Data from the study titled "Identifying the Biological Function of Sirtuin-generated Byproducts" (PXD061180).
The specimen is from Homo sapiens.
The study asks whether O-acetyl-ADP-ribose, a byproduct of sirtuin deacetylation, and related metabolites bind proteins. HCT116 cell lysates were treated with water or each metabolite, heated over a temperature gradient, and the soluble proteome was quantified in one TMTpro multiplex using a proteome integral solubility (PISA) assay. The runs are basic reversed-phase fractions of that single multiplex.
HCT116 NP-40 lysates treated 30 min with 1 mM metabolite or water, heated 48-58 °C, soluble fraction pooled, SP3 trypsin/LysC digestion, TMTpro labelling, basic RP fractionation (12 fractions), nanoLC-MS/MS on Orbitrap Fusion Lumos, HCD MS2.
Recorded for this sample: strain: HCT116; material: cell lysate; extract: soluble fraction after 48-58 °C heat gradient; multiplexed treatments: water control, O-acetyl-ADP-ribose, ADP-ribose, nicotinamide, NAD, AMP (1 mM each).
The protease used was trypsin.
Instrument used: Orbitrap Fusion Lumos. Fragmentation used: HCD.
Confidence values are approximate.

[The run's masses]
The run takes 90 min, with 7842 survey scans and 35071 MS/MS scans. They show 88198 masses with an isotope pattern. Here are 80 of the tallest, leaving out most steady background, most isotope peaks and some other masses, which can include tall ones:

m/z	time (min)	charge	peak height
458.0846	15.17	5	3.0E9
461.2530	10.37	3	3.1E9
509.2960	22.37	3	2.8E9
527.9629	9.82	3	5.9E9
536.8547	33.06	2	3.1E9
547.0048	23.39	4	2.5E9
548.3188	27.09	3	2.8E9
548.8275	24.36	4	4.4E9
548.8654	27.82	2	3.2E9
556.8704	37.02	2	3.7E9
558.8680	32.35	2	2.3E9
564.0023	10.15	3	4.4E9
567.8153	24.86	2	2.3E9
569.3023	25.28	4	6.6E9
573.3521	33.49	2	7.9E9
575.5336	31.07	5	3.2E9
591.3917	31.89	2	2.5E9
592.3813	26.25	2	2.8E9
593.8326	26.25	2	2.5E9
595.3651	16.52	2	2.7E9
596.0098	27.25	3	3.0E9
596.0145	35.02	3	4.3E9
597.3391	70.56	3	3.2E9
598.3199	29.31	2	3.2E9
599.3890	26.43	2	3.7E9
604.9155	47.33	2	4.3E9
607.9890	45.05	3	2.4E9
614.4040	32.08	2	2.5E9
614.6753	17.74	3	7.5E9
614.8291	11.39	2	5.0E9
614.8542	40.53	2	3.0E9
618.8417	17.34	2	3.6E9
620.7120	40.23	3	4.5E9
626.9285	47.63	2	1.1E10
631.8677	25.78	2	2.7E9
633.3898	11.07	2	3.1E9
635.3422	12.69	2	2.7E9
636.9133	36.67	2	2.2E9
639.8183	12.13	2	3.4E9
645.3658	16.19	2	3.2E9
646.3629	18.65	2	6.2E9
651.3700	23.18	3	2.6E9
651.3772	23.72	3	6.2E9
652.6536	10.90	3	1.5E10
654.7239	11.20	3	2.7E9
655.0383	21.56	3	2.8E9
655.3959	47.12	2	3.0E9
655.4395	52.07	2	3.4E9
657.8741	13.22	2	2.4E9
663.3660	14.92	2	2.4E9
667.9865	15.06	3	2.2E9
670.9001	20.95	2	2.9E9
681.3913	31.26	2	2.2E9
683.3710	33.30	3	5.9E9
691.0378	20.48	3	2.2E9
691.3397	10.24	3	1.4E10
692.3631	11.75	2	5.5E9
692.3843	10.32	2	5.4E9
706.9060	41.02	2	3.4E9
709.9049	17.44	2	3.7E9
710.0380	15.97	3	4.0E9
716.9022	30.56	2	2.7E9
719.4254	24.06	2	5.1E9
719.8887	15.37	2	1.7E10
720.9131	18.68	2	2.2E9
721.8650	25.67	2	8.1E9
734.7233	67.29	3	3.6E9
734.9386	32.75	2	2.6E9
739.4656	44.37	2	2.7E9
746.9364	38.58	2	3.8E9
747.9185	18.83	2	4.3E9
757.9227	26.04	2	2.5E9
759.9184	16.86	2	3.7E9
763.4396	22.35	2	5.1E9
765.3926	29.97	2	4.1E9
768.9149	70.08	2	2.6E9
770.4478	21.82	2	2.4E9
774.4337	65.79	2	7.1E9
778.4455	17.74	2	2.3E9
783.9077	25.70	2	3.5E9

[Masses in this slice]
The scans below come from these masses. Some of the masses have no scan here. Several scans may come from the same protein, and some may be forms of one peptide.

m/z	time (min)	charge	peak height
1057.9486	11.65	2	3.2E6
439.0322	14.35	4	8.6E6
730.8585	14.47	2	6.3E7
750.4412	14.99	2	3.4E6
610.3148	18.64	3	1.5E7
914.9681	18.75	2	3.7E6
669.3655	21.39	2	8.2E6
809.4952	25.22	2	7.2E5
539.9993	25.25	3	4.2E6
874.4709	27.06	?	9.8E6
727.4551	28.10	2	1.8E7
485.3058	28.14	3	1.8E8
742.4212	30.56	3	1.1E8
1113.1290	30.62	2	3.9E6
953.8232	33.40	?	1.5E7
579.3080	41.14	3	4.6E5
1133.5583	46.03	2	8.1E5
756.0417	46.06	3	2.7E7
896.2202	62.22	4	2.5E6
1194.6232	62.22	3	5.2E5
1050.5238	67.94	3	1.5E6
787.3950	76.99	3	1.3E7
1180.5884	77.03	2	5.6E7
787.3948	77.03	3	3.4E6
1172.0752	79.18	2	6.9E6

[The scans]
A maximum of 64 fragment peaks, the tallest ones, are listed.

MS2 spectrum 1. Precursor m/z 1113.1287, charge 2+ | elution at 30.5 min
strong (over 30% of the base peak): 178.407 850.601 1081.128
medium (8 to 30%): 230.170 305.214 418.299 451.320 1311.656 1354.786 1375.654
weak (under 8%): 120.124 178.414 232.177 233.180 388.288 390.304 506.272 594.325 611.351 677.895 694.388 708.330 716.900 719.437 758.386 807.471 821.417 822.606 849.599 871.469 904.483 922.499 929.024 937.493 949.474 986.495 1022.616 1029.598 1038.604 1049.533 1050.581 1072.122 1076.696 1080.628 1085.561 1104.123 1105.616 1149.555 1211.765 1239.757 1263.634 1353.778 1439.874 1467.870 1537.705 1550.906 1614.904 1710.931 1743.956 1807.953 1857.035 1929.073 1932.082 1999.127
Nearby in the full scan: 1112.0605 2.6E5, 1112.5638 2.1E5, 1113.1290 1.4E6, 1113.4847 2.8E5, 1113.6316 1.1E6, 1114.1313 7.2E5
Assignments:
mz,ion
305.214,intact tag
390.304,a1+
418.299,b1+
451.320,y1+
594.325,y2-NH3+
611.351,y2+
677.895,b6++
694.388,y3-CH4SO+
758.386,y3+
807.471,y4-CH4SO+
822.606,a2+
850.601,b2+
871.469,y4+
904.483,y9++
922.499,y5-CH4SO+
986.495,y5+
1076.696,b4+
1081.128,precursor-CH4SO++
1085.561,y6-CH4SO+
1104.123,precursor-H2O++
1149.555,y6+
1211.765,a5+
1239.757,b5+
1311.656,y8-CH4SO+
1354.786,b6+
1375.654,y8+
1439.874,a7+
1467.870,b7+
1550.906,b8-CH4SO+
1614.904,b8+
1710.931,b9-CH4SO+
1743.956,y9-CH4SO+
1807.953,y9+
Putative peptide: [TMTpro]-LK[TMTpro]PEYDIM[Oxidation]C[Carbamidomethyl]K[TMTpro] (confident, 99%)
From: Obg-like ATPase 1 (OLA1, Q9NTK5)

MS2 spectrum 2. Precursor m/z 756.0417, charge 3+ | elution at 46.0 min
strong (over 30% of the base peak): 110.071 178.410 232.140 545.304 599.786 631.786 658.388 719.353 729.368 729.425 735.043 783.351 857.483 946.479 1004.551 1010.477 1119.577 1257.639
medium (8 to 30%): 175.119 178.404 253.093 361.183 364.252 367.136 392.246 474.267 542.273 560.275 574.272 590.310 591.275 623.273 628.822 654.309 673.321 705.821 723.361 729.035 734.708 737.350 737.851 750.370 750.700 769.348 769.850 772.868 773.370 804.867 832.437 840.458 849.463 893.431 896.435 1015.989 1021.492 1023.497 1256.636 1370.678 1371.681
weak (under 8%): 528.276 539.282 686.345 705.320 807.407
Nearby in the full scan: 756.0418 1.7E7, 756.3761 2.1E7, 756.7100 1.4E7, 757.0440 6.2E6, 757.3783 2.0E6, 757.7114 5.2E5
Assignments:
mz,ion
110.071,imm H
175.119,y1+
232.140,y2+
253.093,internal-HD
361.183,y3+
364.252,a1+
367.136,internal-NHD
392.246,b1+
474.267,y4+
528.276,y5-NH3+
539.282,b2+
545.304,y5+
574.272,b7++
590.310,b3-CH4SO+
623.273,b8-NH3++
628.822,y11++
631.786,b8++
654.309,b3+
658.388,y6+
705.320,b9++
705.821,b9++ isotope
719.353,b4-CH4SO+
729.425,y7+
734.708,precursor-CH4SO+++
750.370,precursor-NH3+++
750.700,precursor-NH3+++ isotope
769.348,b10++
769.850,b10++ isotope
783.351,b4+
804.867,b11++
832.437,b5-CH4SO+
840.458,y8-NH3+
857.483,y8+
896.435,b5+
946.479,b6-CH4SO+
1004.551,y9+
1010.477,b6+
1119.577,y10+
1256.636,y11+
1257.639,y11+ isotope
1370.678,y12+
1371.681,y12+ isotope
Putative peptide: [TMTpro]-SM[Oxidation]DELNHDFQALALEGR (confident, 99%)
From: Pumilio homolog 1 (PUM1, Q14671)

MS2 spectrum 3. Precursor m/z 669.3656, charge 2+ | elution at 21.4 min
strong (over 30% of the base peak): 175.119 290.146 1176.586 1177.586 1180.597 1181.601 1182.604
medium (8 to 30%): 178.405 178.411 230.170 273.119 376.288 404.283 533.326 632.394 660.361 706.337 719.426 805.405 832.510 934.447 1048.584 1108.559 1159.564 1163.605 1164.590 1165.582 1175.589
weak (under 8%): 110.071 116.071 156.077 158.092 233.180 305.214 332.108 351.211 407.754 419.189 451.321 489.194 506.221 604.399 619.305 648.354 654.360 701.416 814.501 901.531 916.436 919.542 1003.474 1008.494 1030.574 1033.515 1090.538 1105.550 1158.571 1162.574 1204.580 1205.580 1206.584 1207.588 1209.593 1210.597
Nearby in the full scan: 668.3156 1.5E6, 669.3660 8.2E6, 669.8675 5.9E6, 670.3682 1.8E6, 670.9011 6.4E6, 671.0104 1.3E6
Assignments:
mz,ion
158.092,y1-NH3+
175.119,y1+
273.119,y2-NH3+
290.146,y2+
305.214,intact tag
332.108,internal-SED
376.288,a1+
404.283,b1+
419.189,y3+
489.194,y4-NH3+
506.221,y4+
533.326,b2+
604.399,a3+
619.305,y5+
632.394,b3+
660.361,precursor-H2O++
701.416,b4-H2O+
706.337,y6+
719.426,b4+
805.405,y7+
814.501,b5-H2O+
832.510,b5+
901.531,b6-H2O+
916.436,y8-H2O+
919.542,b6+
934.447,y8+
1030.574,b7-H2O+
1048.584,b7+
1163.605,b8+
Putative peptide: [TMTpro]-VEVSLSEDR (confident, 99%)
From: Extracellular matrix organizing protein FRAS1 (FRAS1, Q86XX4)

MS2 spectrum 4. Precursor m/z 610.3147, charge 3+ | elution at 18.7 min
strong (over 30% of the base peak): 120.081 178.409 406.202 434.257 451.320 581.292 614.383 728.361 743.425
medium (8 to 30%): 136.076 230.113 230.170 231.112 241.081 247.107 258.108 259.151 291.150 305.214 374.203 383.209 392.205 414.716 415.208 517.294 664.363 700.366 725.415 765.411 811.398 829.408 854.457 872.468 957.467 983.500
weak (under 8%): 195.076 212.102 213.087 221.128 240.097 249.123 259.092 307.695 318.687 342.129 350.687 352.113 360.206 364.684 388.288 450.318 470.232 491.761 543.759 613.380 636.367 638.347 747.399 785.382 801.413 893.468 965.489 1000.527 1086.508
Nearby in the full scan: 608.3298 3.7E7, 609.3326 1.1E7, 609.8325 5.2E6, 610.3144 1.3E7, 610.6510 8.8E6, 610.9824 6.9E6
Assignments:
mz,ion
120.081,imm F
136.076,imm Y
212.102,internal-TQ-H2O
221.128,internal-FT-CO
230.113,internal-TQ
231.112,internal-FT-H2O
240.097,internal-QE-H2O
241.081,internal-EE-H2O
249.123,internal-FT
258.108,internal-QE
259.092,internal-EE
305.214,intact tag
307.695,y2++
434.257,b1+
451.320,y1+
491.761,y5-H2O++
517.294,b2-CH4SO+
581.292,b2+
614.383,y2+
664.363,b3-CH4SO+
700.366,a3+
725.415,y3-H2O+
728.361,b3+
743.425,y3+
765.411,b4-CH4SO+
801.413,a4+
811.398,b4-H2O+
829.408,b4+
854.457,y4-H2O+
872.468,y4+
893.468,b5-CH4SO+
957.467,b5+
983.500,y5-NH3+
1000.527,y5+
1086.508,b6+
Putative peptide: [TMTpro]-EM[Oxidation]FTQEEYK[TMTpro] (confident, 99%)
From: UPF0489 protein C5orf22 (C5orf22, Q49AR2)

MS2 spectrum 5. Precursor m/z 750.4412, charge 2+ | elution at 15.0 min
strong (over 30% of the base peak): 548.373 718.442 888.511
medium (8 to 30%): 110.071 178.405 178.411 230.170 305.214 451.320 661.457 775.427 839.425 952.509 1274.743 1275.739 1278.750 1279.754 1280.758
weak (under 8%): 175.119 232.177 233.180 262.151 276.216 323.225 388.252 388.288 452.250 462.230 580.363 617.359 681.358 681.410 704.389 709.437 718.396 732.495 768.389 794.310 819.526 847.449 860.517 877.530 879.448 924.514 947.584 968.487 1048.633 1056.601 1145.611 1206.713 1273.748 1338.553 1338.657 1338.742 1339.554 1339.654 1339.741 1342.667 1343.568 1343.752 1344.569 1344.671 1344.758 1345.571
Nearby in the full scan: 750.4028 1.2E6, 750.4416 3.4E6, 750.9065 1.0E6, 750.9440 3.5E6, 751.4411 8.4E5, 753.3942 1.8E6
Assignments:
mz,ion
305.214,intact tag
451.320,y1+
452.250,b1+
548.373,y2+
617.359,b3-CH4SO+
661.457,y3+
681.358,b3+
704.389,b4-CH4SO+
718.442,precursor-CH4SO++
732.495,y4+
768.389,b4+
775.427,b5-CH4SO+
819.526,y5+
839.425,b5+
888.511,b6-CH4SO+
924.514,a6+
947.584,y6+
952.509,b6+
1048.633,y7+
Putative peptide: [TMTpro]-M[Oxidation]TQSALPK[TMTpro] (confident, 99%)
From: Obg-like ATPase 1 (OLA1, Q9NTK5)

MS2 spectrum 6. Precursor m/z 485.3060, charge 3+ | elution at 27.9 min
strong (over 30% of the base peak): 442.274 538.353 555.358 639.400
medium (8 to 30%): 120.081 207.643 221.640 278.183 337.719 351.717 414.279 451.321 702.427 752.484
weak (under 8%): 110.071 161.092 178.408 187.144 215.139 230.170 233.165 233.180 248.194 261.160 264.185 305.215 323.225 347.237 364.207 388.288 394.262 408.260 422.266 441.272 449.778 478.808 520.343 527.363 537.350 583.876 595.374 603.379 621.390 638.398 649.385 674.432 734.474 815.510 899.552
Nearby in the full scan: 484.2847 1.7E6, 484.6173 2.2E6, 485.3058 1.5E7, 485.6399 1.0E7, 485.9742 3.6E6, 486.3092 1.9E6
Assignments:
mz,ion
110.071,imm H
120.081,imm F
187.144,internal-LT-CO
215.139,internal-LT
221.640,b1++
233.165,internal-LF-CO
261.160,internal-LF
278.183,b2++
305.215,intact tag
351.717,b3++
408.260,b4++
414.279,a1+
441.272,y5-H2O++
442.274,b1+
449.778,b5-H2O++
451.321,y1+
520.343,y2-H2O+
527.363,a2+
537.350,b2-H2O+
538.353,y2+
555.358,b2+
621.390,y3-H2O+
639.400,y3+
674.432,a3+
702.427,b3+
734.474,y4-H2O+
752.484,y4+
815.510,b4+
899.552,y5+
Putative peptide: [TMTpro]-HLFLTSK[TMTpro] (confident, 99%)
From: Obg-like ATPase 1 (OLA1, Q9NTK5)

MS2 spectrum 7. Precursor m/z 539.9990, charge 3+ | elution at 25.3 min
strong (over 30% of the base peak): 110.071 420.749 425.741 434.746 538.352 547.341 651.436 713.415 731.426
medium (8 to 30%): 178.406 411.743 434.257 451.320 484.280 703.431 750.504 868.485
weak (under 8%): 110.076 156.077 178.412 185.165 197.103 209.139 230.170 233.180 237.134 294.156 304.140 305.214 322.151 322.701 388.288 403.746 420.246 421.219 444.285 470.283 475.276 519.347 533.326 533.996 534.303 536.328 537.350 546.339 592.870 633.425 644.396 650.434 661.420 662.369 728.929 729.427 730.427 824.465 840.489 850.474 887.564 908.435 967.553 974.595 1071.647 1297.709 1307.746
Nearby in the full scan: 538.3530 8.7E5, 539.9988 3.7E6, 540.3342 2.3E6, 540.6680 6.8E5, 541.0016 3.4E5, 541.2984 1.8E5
Assignments:
mz,ion
110.071,imm H
209.139,internal-HV-CO
237.134,internal-HV
304.140,internal-PSH-H2O
305.214,intact tag
322.151,internal-PSH
421.219,internal-PSHV
425.741,b5-H2O++
434.257,b1+
434.746,b5++
444.285,y5++
451.320,y1+
475.276,b6-H2O++
484.280,b6++
519.347,a2+
533.996,precursor-H2O+++
534.303,internal-PSHVL
536.328,y7++
538.352,y2+
547.341,b2+
592.870,y8++
633.425,y3-H2O+
644.396,b3+
651.436,y3+
703.431,a4+
713.415,b4-H2O+
731.426,b4+
750.504,y4+
840.489,a5+
850.474,b5-H2O+
868.485,b5+
887.564,y5+
967.553,b6+
974.595,y6+
1071.647,y7+
Putative peptide: [TMTpro]-EIPSHVLSK[TMTpro] (confident, 99%)
From: Elongin-C (ELOC, Q15369)

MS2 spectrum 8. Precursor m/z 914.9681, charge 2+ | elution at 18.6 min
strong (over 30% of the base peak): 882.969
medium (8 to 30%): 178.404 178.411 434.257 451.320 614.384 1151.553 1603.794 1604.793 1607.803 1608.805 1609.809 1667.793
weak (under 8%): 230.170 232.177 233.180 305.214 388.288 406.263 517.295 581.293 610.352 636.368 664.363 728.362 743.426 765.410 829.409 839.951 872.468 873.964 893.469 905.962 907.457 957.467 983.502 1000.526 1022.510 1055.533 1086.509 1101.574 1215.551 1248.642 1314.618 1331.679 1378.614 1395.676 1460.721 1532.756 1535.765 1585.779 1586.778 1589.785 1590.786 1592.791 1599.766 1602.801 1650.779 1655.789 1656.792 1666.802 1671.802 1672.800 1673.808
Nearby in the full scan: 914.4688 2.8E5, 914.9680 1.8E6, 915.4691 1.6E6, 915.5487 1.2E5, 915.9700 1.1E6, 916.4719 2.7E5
Same neutral mass as scan 4, at another charge and at about the same time. The peaks in common include that scan's b4+, b5+, b6+, y1+, y2+, y3+, y4+ and y5+.
Assignments:
mz,ion
305.214,intact tag
406.263,a1+
434.257,b1+
451.320,y1+
517.295,b2-CH4SO+
581.293,b2+
614.384,y2+
664.363,b3-CH4SO+
728.362,b3+
743.426,y3+
765.410,b4-CH4SO+
829.409,b4+
872.468,y4+
882.969,precursor-CH4SO++
893.469,b5-CH4SO+
905.962,precursor-H2O++
957.467,b5+
983.502,y5-NH3+
1000.526,y5+
1022.510,b6-CH4SO+
1086.509,b6+
1101.574,y6+
1151.553,b7-CH4SO+
1215.551,b7+
1248.642,y7+
1314.618,b8-CH4SO+
1331.679,y8-CH4SO+
1378.614,b8+
1395.676,y8+
Putative peptide: [TMTpro]-EM[Oxidation]FTQEEYK[TMTpro] (confident, 99%)
From: UPF0489 protein C5orf22 (C5orf22, Q49AR2)

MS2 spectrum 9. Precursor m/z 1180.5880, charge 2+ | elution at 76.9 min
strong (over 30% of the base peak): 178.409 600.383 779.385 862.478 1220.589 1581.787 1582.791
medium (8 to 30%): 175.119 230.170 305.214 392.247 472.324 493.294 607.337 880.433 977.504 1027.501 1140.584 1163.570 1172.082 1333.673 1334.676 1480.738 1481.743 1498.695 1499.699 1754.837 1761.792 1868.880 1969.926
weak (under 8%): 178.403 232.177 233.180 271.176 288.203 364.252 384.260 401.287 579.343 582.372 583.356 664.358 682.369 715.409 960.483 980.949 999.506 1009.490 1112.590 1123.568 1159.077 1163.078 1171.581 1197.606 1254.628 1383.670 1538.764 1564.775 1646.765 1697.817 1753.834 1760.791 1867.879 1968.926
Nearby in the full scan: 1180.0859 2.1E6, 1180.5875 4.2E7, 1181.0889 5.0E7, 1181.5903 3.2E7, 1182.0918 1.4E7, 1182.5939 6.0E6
Assignments:
mz,ion
175.119,y1+
271.176,y2-NH3+
288.203,y2+
305.214,intact tag
364.252,a1+
384.260,y3-NH3+
392.247,b1+
401.287,y3+
472.324,y4+
493.294,b2+
579.343,a3+
583.356,y5-NH3+
600.383,y5+
607.337,b3+
664.358,b4+
715.409,y6+
779.385,b5+
862.478,y7+
880.433,b6+
960.483,y8-NH3+
977.504,y8+
999.506,a7+
1009.490,b7-H2O+
1027.501,b7+
1112.590,a8+
1123.568,b8-NH3+
1140.584,b8+
1163.570,y10+
1171.581,precursor-H2O++
1172.082,precursor-NH3++
1197.606,b9+
1220.589,y11+
1254.628,b10+
1333.673,y12+
1334.676,y12+ isotope
1383.670,b11+
1480.738,y13+
1481.743,y13+ isotope
1498.695,b12+
1499.699,b12+ isotope
1564.775,y14-NH3+
1581.787,y14+
1582.791,y14+ isotope
1753.834,y16+
1754.837,y16+ isotope
1760.791,b14+
1867.879,y17+
1968.926,y18+
Putative peptide: [TMTpro]-STNGDTFLGGEDFDQALLR (confident, 99%)
From: Stress-70 protein, mitochondrial (HSPA9, P38646)

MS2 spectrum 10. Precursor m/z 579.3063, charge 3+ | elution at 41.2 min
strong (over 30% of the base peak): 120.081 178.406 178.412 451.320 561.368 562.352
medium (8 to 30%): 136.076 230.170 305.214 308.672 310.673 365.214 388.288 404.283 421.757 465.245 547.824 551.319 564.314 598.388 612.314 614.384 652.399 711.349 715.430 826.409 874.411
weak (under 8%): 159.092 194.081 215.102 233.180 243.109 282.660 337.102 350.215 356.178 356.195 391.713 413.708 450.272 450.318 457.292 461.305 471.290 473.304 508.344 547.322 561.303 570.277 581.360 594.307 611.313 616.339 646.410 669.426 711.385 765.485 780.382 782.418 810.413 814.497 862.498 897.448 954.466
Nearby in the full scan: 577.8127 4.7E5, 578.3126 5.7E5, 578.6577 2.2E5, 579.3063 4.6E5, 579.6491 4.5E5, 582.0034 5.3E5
Assignments:
mz,ion
120.081,imm F
136.076,imm Y
305.214,intact tag
404.283,b1+
451.320,y1+
564.314,b2+
614.384,y2+
711.349,b3+
715.430,y3+
810.413,b4-CH4SO+
862.498,y4+
874.411,b4+
Putative peptide: [TMTpro]-VC[Carbamidomethyl]M[Oxidation]YFTYK[TMTpro] (confident, 99%)
From: Elongin-C (ELOC, Q15369)

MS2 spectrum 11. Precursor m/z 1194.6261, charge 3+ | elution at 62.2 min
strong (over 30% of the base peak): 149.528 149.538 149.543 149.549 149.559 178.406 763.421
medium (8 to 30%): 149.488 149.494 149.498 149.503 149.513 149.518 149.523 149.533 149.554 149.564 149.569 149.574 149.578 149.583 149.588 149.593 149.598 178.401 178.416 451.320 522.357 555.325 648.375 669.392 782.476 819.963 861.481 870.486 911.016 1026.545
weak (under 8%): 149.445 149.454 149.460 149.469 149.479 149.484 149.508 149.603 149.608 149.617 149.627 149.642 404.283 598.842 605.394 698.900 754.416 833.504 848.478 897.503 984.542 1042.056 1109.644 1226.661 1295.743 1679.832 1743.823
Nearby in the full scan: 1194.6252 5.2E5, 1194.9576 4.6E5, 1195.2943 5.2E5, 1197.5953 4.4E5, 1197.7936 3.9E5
Assignments:
mz,ion
451.320,y1+
522.357,y2+
555.325,b4++
598.842,b5++
605.394,y3-CH4SO+
648.375,b6++
669.392,y3+
698.900,b7++
754.416,b8-H2O++
763.421,b8++
782.476,y4+
819.963,b9++
833.504,y5-CH4SO+
861.481,b10-H2O++
870.486,b10++
897.503,y5+
911.016,b11-H2O++
984.542,b12++
1026.545,y6+
1042.056,b13++
1109.644,b4+
1226.661,y8+
1295.743,b6+
1679.832,y13-CH4SO+
1743.823,y13+
Putative peptide: [TMTpro]-K[TMTpro]QEDSVTELTVEDSGESLEDLM[Oxidation]AK[TMTpro] (confident, 99%)
From: Ubiquitin-like modifier-activating enzyme 5 (UBA5, Q9GZZ9)

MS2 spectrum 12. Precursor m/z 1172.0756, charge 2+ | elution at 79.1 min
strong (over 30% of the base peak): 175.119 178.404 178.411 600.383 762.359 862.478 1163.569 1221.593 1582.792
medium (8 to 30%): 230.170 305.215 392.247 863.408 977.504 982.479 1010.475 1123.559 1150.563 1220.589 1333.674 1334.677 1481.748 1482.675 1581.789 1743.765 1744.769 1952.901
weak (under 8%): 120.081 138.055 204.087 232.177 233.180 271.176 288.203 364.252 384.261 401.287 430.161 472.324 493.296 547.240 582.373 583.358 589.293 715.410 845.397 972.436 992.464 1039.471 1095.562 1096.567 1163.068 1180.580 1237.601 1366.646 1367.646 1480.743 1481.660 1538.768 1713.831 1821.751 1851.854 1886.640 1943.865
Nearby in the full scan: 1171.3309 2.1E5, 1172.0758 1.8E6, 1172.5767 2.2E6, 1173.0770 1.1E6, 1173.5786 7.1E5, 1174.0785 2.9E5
Relative to scan 9, this peptide measures about 17.02 Da lighter. Shared peaks include scan 9's y6+, y7+, y8+, y10+, y11+, y12+, y13+ and y14+. Shifted by that mass: scan 9's b5+ to 762.359, b6+ to 863.408, b7+ to 1010.475, b8+ to 1123.559, b9+ to 1180.580.
Assignments:
mz,ion
120.081,imm F
175.119,y1+
271.176,y2-NH3+
288.203,y2+
305.215,intact tag
364.252,a1+
384.261,y3-NH3+
392.247,b1+
401.287,y3+
472.324,y4+
493.296,b2+
583.358,y5-NH3+
600.383,y5+
715.410,y6+
762.359,b5+
845.397,b6-H2O+
862.478,y7+
863.408,b6+
977.504,y8+
982.479,a7+
992.464,b7-H2O+
1010.475,b7+
1095.562,a8+
1096.567,a8+ isotope
1123.559,b8+
1163.068,precursor-H2O++
1163.569,y10+
1180.580,b9+
1220.589,y11+
1221.593,y11+ isotope
1237.601,b10+
1333.674,y12+
1334.677,y12+ isotope
1366.646,b11+
1367.646,b11+ isotope
1480.743,y13+
1481.660,b12+
1481.748,y13+ isotope
1581.789,y14+
1743.765,b14+
Putative peptide: [TMTpro]-STN[Ammonia-loss]GDTFLGGEDFDQALLR (likely, 70%)
From: Stress-70 protein, mitochondrial (HSPA9, P38646), if the peptide is right

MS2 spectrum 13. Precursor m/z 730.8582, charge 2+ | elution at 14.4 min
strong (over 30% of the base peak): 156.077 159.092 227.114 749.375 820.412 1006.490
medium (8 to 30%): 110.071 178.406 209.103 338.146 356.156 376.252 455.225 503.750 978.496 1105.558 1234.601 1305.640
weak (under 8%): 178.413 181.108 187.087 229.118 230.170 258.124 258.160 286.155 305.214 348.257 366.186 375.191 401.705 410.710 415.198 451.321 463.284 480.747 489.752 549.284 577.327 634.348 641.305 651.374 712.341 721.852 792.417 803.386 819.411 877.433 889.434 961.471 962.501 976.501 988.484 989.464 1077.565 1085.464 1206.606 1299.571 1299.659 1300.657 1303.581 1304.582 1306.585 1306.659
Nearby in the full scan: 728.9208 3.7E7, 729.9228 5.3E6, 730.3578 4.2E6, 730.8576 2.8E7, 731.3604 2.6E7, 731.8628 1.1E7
Assignments:
mz,ion
110.071,imm H
156.077,y1+
159.092,imm W
209.103,y2-H2O+
227.114,y2+
229.118,internal-VE
258.124,internal-AW
258.160,internal-WV-CO
286.155,internal-WV
305.214,intact tag
338.146,y3-H2O+
348.257,a1+
356.156,y3+
376.252,b1+
415.198,internal-WVE
455.225,y4+
463.284,b2+
577.327,b3+
634.348,b4+
641.305,y5+
712.341,y6+
721.852,precursor-H2O++
749.375,b5+
792.417,a6+
803.386,b6-NH3+
820.412,b6+
978.496,a7+
988.484,b7-H2O+
989.464,b7-NH3+
1006.490,b7+
1077.565,a8+
1085.464,y10+
1105.558,b8+
1206.606,a9+
1234.601,b9+
1305.640,b10+
Putative peptide: [TMTpro]-ASNGDAWVEAH (confident, 99%)
From: Stress-70 protein, mitochondrial (HSPA9, P38646)

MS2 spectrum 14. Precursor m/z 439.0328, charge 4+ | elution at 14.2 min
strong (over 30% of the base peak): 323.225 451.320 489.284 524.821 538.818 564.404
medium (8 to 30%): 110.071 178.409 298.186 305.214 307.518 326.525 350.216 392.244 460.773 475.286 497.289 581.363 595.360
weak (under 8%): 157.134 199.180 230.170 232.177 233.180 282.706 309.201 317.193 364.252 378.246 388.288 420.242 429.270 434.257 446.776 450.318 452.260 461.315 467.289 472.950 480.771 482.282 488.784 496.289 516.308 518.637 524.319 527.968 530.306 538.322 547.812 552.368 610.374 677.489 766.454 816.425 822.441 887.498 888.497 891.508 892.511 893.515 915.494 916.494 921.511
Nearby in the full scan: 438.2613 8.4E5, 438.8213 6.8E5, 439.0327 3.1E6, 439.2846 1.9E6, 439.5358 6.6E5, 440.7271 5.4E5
Assignments:
mz,ion
110.071,imm H
282.706,y2++
305.214,intact tag
307.518,b5+++
326.525,b6+++
392.244,b4++
451.320,y1+
452.260,b5-NH3++
460.773,b5++
461.315,b1+
480.771,b6-NH3++
489.284,b6++
530.306,b7-NH3++
538.818,b7++
564.404,y2+
595.360,b8++
677.489,y3+
766.454,b4-NH3+
Putative peptide: [TMTpro]-RPPQHGVLLK[TMTpro] (confident, 99%)
From: Extracellular matrix organizing protein FRAS1 (FRAS1, Q86XX4)

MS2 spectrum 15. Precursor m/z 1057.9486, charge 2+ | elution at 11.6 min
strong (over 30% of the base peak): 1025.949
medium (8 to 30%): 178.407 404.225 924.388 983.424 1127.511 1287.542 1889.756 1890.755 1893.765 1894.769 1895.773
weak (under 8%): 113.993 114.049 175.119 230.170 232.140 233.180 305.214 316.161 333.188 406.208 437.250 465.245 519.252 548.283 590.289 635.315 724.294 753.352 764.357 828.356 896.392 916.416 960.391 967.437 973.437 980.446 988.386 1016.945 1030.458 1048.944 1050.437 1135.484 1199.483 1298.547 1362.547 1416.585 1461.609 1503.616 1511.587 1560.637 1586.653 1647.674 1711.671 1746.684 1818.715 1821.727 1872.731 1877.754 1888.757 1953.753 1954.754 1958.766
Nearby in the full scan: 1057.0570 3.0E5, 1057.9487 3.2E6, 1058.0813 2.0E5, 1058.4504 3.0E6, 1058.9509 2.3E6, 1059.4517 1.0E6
Assignments:
mz,ion
175.119,y1+
232.140,y2+
305.214,intact tag
316.161,y3-NH3+
333.188,y3+
404.225,y4+
437.250,a1+
465.245,b1+
519.252,y5+
548.283,b2-CH4SO+
590.289,y6+
635.315,b3-CH4SO+
753.352,y7+
764.357,b4-CH4SO+
828.356,b4+
916.416,y8+
924.388,b5-CH4SO+
960.391,a5+
973.437,y9+
988.386,b5+
1025.949,precursor-CH4SO++
1030.458,y10+
1048.944,precursor-H2O++
1127.511,y11+
1135.484,b8-CH4SO+
1199.483,b8+
1287.542,y12+
1298.547,b9-CH4SO+
1362.547,b9+
1416.585,y13+
1461.609,b10-CH4SO+
1503.616,y14+
1586.653,y15-CH4SO+
1647.674,b12-CH4SO+
1711.671,b12+
Putative peptide: [TMTpro]-C[Carbamidomethyl]M[Oxidation]SEC[Carbamidomethyl]PGGYYADATGR (confident, 99%)
From: Extracellular matrix organizing protein FRAS1 (FRAS1, Q86XX4)

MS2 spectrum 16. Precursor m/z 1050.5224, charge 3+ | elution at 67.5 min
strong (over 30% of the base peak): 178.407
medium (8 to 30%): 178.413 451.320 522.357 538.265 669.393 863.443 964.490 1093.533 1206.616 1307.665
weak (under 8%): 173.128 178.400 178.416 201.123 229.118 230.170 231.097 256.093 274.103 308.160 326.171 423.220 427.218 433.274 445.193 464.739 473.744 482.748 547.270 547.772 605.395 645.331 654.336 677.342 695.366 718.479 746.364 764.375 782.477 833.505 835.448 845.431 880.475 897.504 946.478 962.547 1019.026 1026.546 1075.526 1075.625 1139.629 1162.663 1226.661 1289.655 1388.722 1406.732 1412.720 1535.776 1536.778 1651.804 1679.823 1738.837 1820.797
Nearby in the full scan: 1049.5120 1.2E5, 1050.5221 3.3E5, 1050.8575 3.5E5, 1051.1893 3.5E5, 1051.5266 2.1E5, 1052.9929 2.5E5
Compared with scan 11, the neutral mass is about 432.31 Da lighter. Recurring here: scan 11's y1+, y2+, y3+, y4+, y5+, y6+ and y8+. Moved by the same mass: that scan's b4+ to 677.342 (b3+ here), b6+ to 863.443 (b5+ here).
Assignments:
mz,ion
173.128,internal-VT-CO
201.123,internal-VT
229.118,internal-VE
231.097,internal-TE
256.093,internal-SGE-H2O
274.103,internal-SGE
433.274,b1+
445.193,internal-TVED
451.320,y1+
522.357,y2+
605.395,y3-CH4SO+
669.393,y3+
677.342,b3+
718.479,y4-CH4SO+
746.364,b4-H2O+
764.375,b4+
782.477,y4+
833.505,y5-CH4SO+
835.448,a5+
845.431,b5-H2O+
863.443,b5+
880.475,y5-NH3+
897.504,y5+
946.478,b6-H2O+
962.547,y6-CH4SO+
964.490,b6+
1026.546,y6+
1075.526,b7-H2O+
1075.625,y7-CH4SO+
1093.533,b7+
1139.629,y7+
1162.663,y8-CH4SO+
1206.616,b8+
1226.661,y8+
1289.655,b9-H2O+
1307.665,b9+
1388.722,b10-H2O+
1406.732,b10+
1412.720,y10+
1535.776,b11+
1536.778,b11+ isotope
1679.823,y13-CH4SO+
Putative peptide: [TMTpro]-QEDSVTELTVEDSGESLEDLM[Oxidation]AK[TMTpro] (confident, 99%)
From: Ubiquitin-like modifier-activating enzyme 5 (UBA5, Q9GZZ9)

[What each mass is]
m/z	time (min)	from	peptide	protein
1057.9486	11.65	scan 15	[TMTpro]-C[Carbamidomethyl]M[Oxidation]SEC[Carbamidomethyl]PGGYYADATGR	FRAS1
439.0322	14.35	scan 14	[TMTpro]-RPPQHGVLLK[TMTpro]	FRAS1
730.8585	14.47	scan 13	[TMTpro]-ASNGDAWVEAH	HSPA9
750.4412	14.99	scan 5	[TMTpro]-M[Oxidation]TQSALPK[TMTpro]	OLA1
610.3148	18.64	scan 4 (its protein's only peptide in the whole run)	[TMTpro]-EM[Oxidation]FTQEEYK[TMTpro]	C5orf22 (rests on one peptide)
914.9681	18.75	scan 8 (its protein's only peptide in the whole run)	[TMTpro]-EM[Oxidation]FTQEEYK[TMTpro]	C5orf22 (rests on one peptide)
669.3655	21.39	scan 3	[TMTpro]-VEVSLSEDR	FRAS1
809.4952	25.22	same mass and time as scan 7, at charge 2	[TMTpro]-EIPSHVLSK[TMTpro]	ELOC
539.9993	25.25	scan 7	[TMTpro]-EIPSHVLSK[TMTpro]	ELOC
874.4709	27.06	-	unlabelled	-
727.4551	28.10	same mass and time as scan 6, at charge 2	[TMTpro]-HLFLTSK[TMTpro]	OLA1
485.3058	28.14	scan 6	[TMTpro]-HLFLTSK[TMTpro]	OLA1
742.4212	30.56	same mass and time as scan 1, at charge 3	[TMTpro]-LK[TMTpro]PEYDIM[Oxidation]C[Carbamidomethyl]K[TMTpro]	OLA1
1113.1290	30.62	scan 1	[TMTpro]-LK[TMTpro]PEYDIM[Oxidation]C[Carbamidomethyl]K[TMTpro]	OLA1
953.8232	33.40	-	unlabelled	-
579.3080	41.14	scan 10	[TMTpro]-VC[Carbamidomethyl]M[Oxidation]YFTYK[TMTpro]	ELOC
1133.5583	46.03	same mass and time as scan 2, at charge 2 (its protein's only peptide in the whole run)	[TMTpro]-SM[Oxidation]DELNHDFQALALEGR	PUM1 (rests on one peptide)
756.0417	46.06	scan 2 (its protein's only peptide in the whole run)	[TMTpro]-SM[Oxidation]DELNHDFQALALEGR	PUM1 (rests on one peptide)
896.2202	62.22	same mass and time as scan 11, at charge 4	[TMTpro]-K[TMTpro]QEDSVTELTVEDSGESLEDLM[Oxidation]AK[TMTpro]	UBA5
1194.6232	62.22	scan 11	[TMTpro]-K[TMTpro]QEDSVTELTVEDSGESLEDLM[Oxidation]AK[TMTpro]	UBA5
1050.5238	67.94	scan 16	[TMTpro]-QEDSVTELTVEDSGESLEDLM[Oxidation]AK[TMTpro]	UBA5
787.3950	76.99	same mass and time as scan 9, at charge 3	[TMTpro]-STNGDTFLGGEDFDQALLR	HSPA9
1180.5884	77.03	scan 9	[TMTpro]-STNGDTFLGGEDFDQALLR	HSPA9
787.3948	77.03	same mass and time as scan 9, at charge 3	[TMTpro]-STNGDTFLGGEDFDQALLR	HSPA9
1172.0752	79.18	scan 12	[TMTpro]-STN[Ammonia-loss]GDTFLGGEDFDQALLR (uncertain)	HSPA9, if the peptide is right

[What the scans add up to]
- Scans 1, 5 and 6: 3 peptides of Obg-like ATPase 1 (OLA1, Q9NTK5). These scans cover residues 179-188, 217-223 and 287-294 of its 396 residues.
- Scans 3, 14 and 15: 3 peptides of Extracellular matrix organizing protein FRAS1 (FRAS1, Q86XX4). These scans cover residues 589-604, 1636-1645 and 1701-1709 of its 4008 residues.
- Scans 7 and 10: 2 peptides of Elongin-C (ELOC, Q15369). These scans cover residues 64-80 of its 112 residues.
- Scans 9 and 13: 2 peptides of Stress-70 protein, mitochondrial (HSPA9, P38646). These scans cover residues 147-157 and 266-284 of its 679 residues. Scan 12 may belong here too.
- Scans 11 and 16: 2 peptides of Ubiquitin-like modifier-activating enzyme 5 (UBA5, Q9GZZ9). These scans cover residues 377-400 of its 404 residues.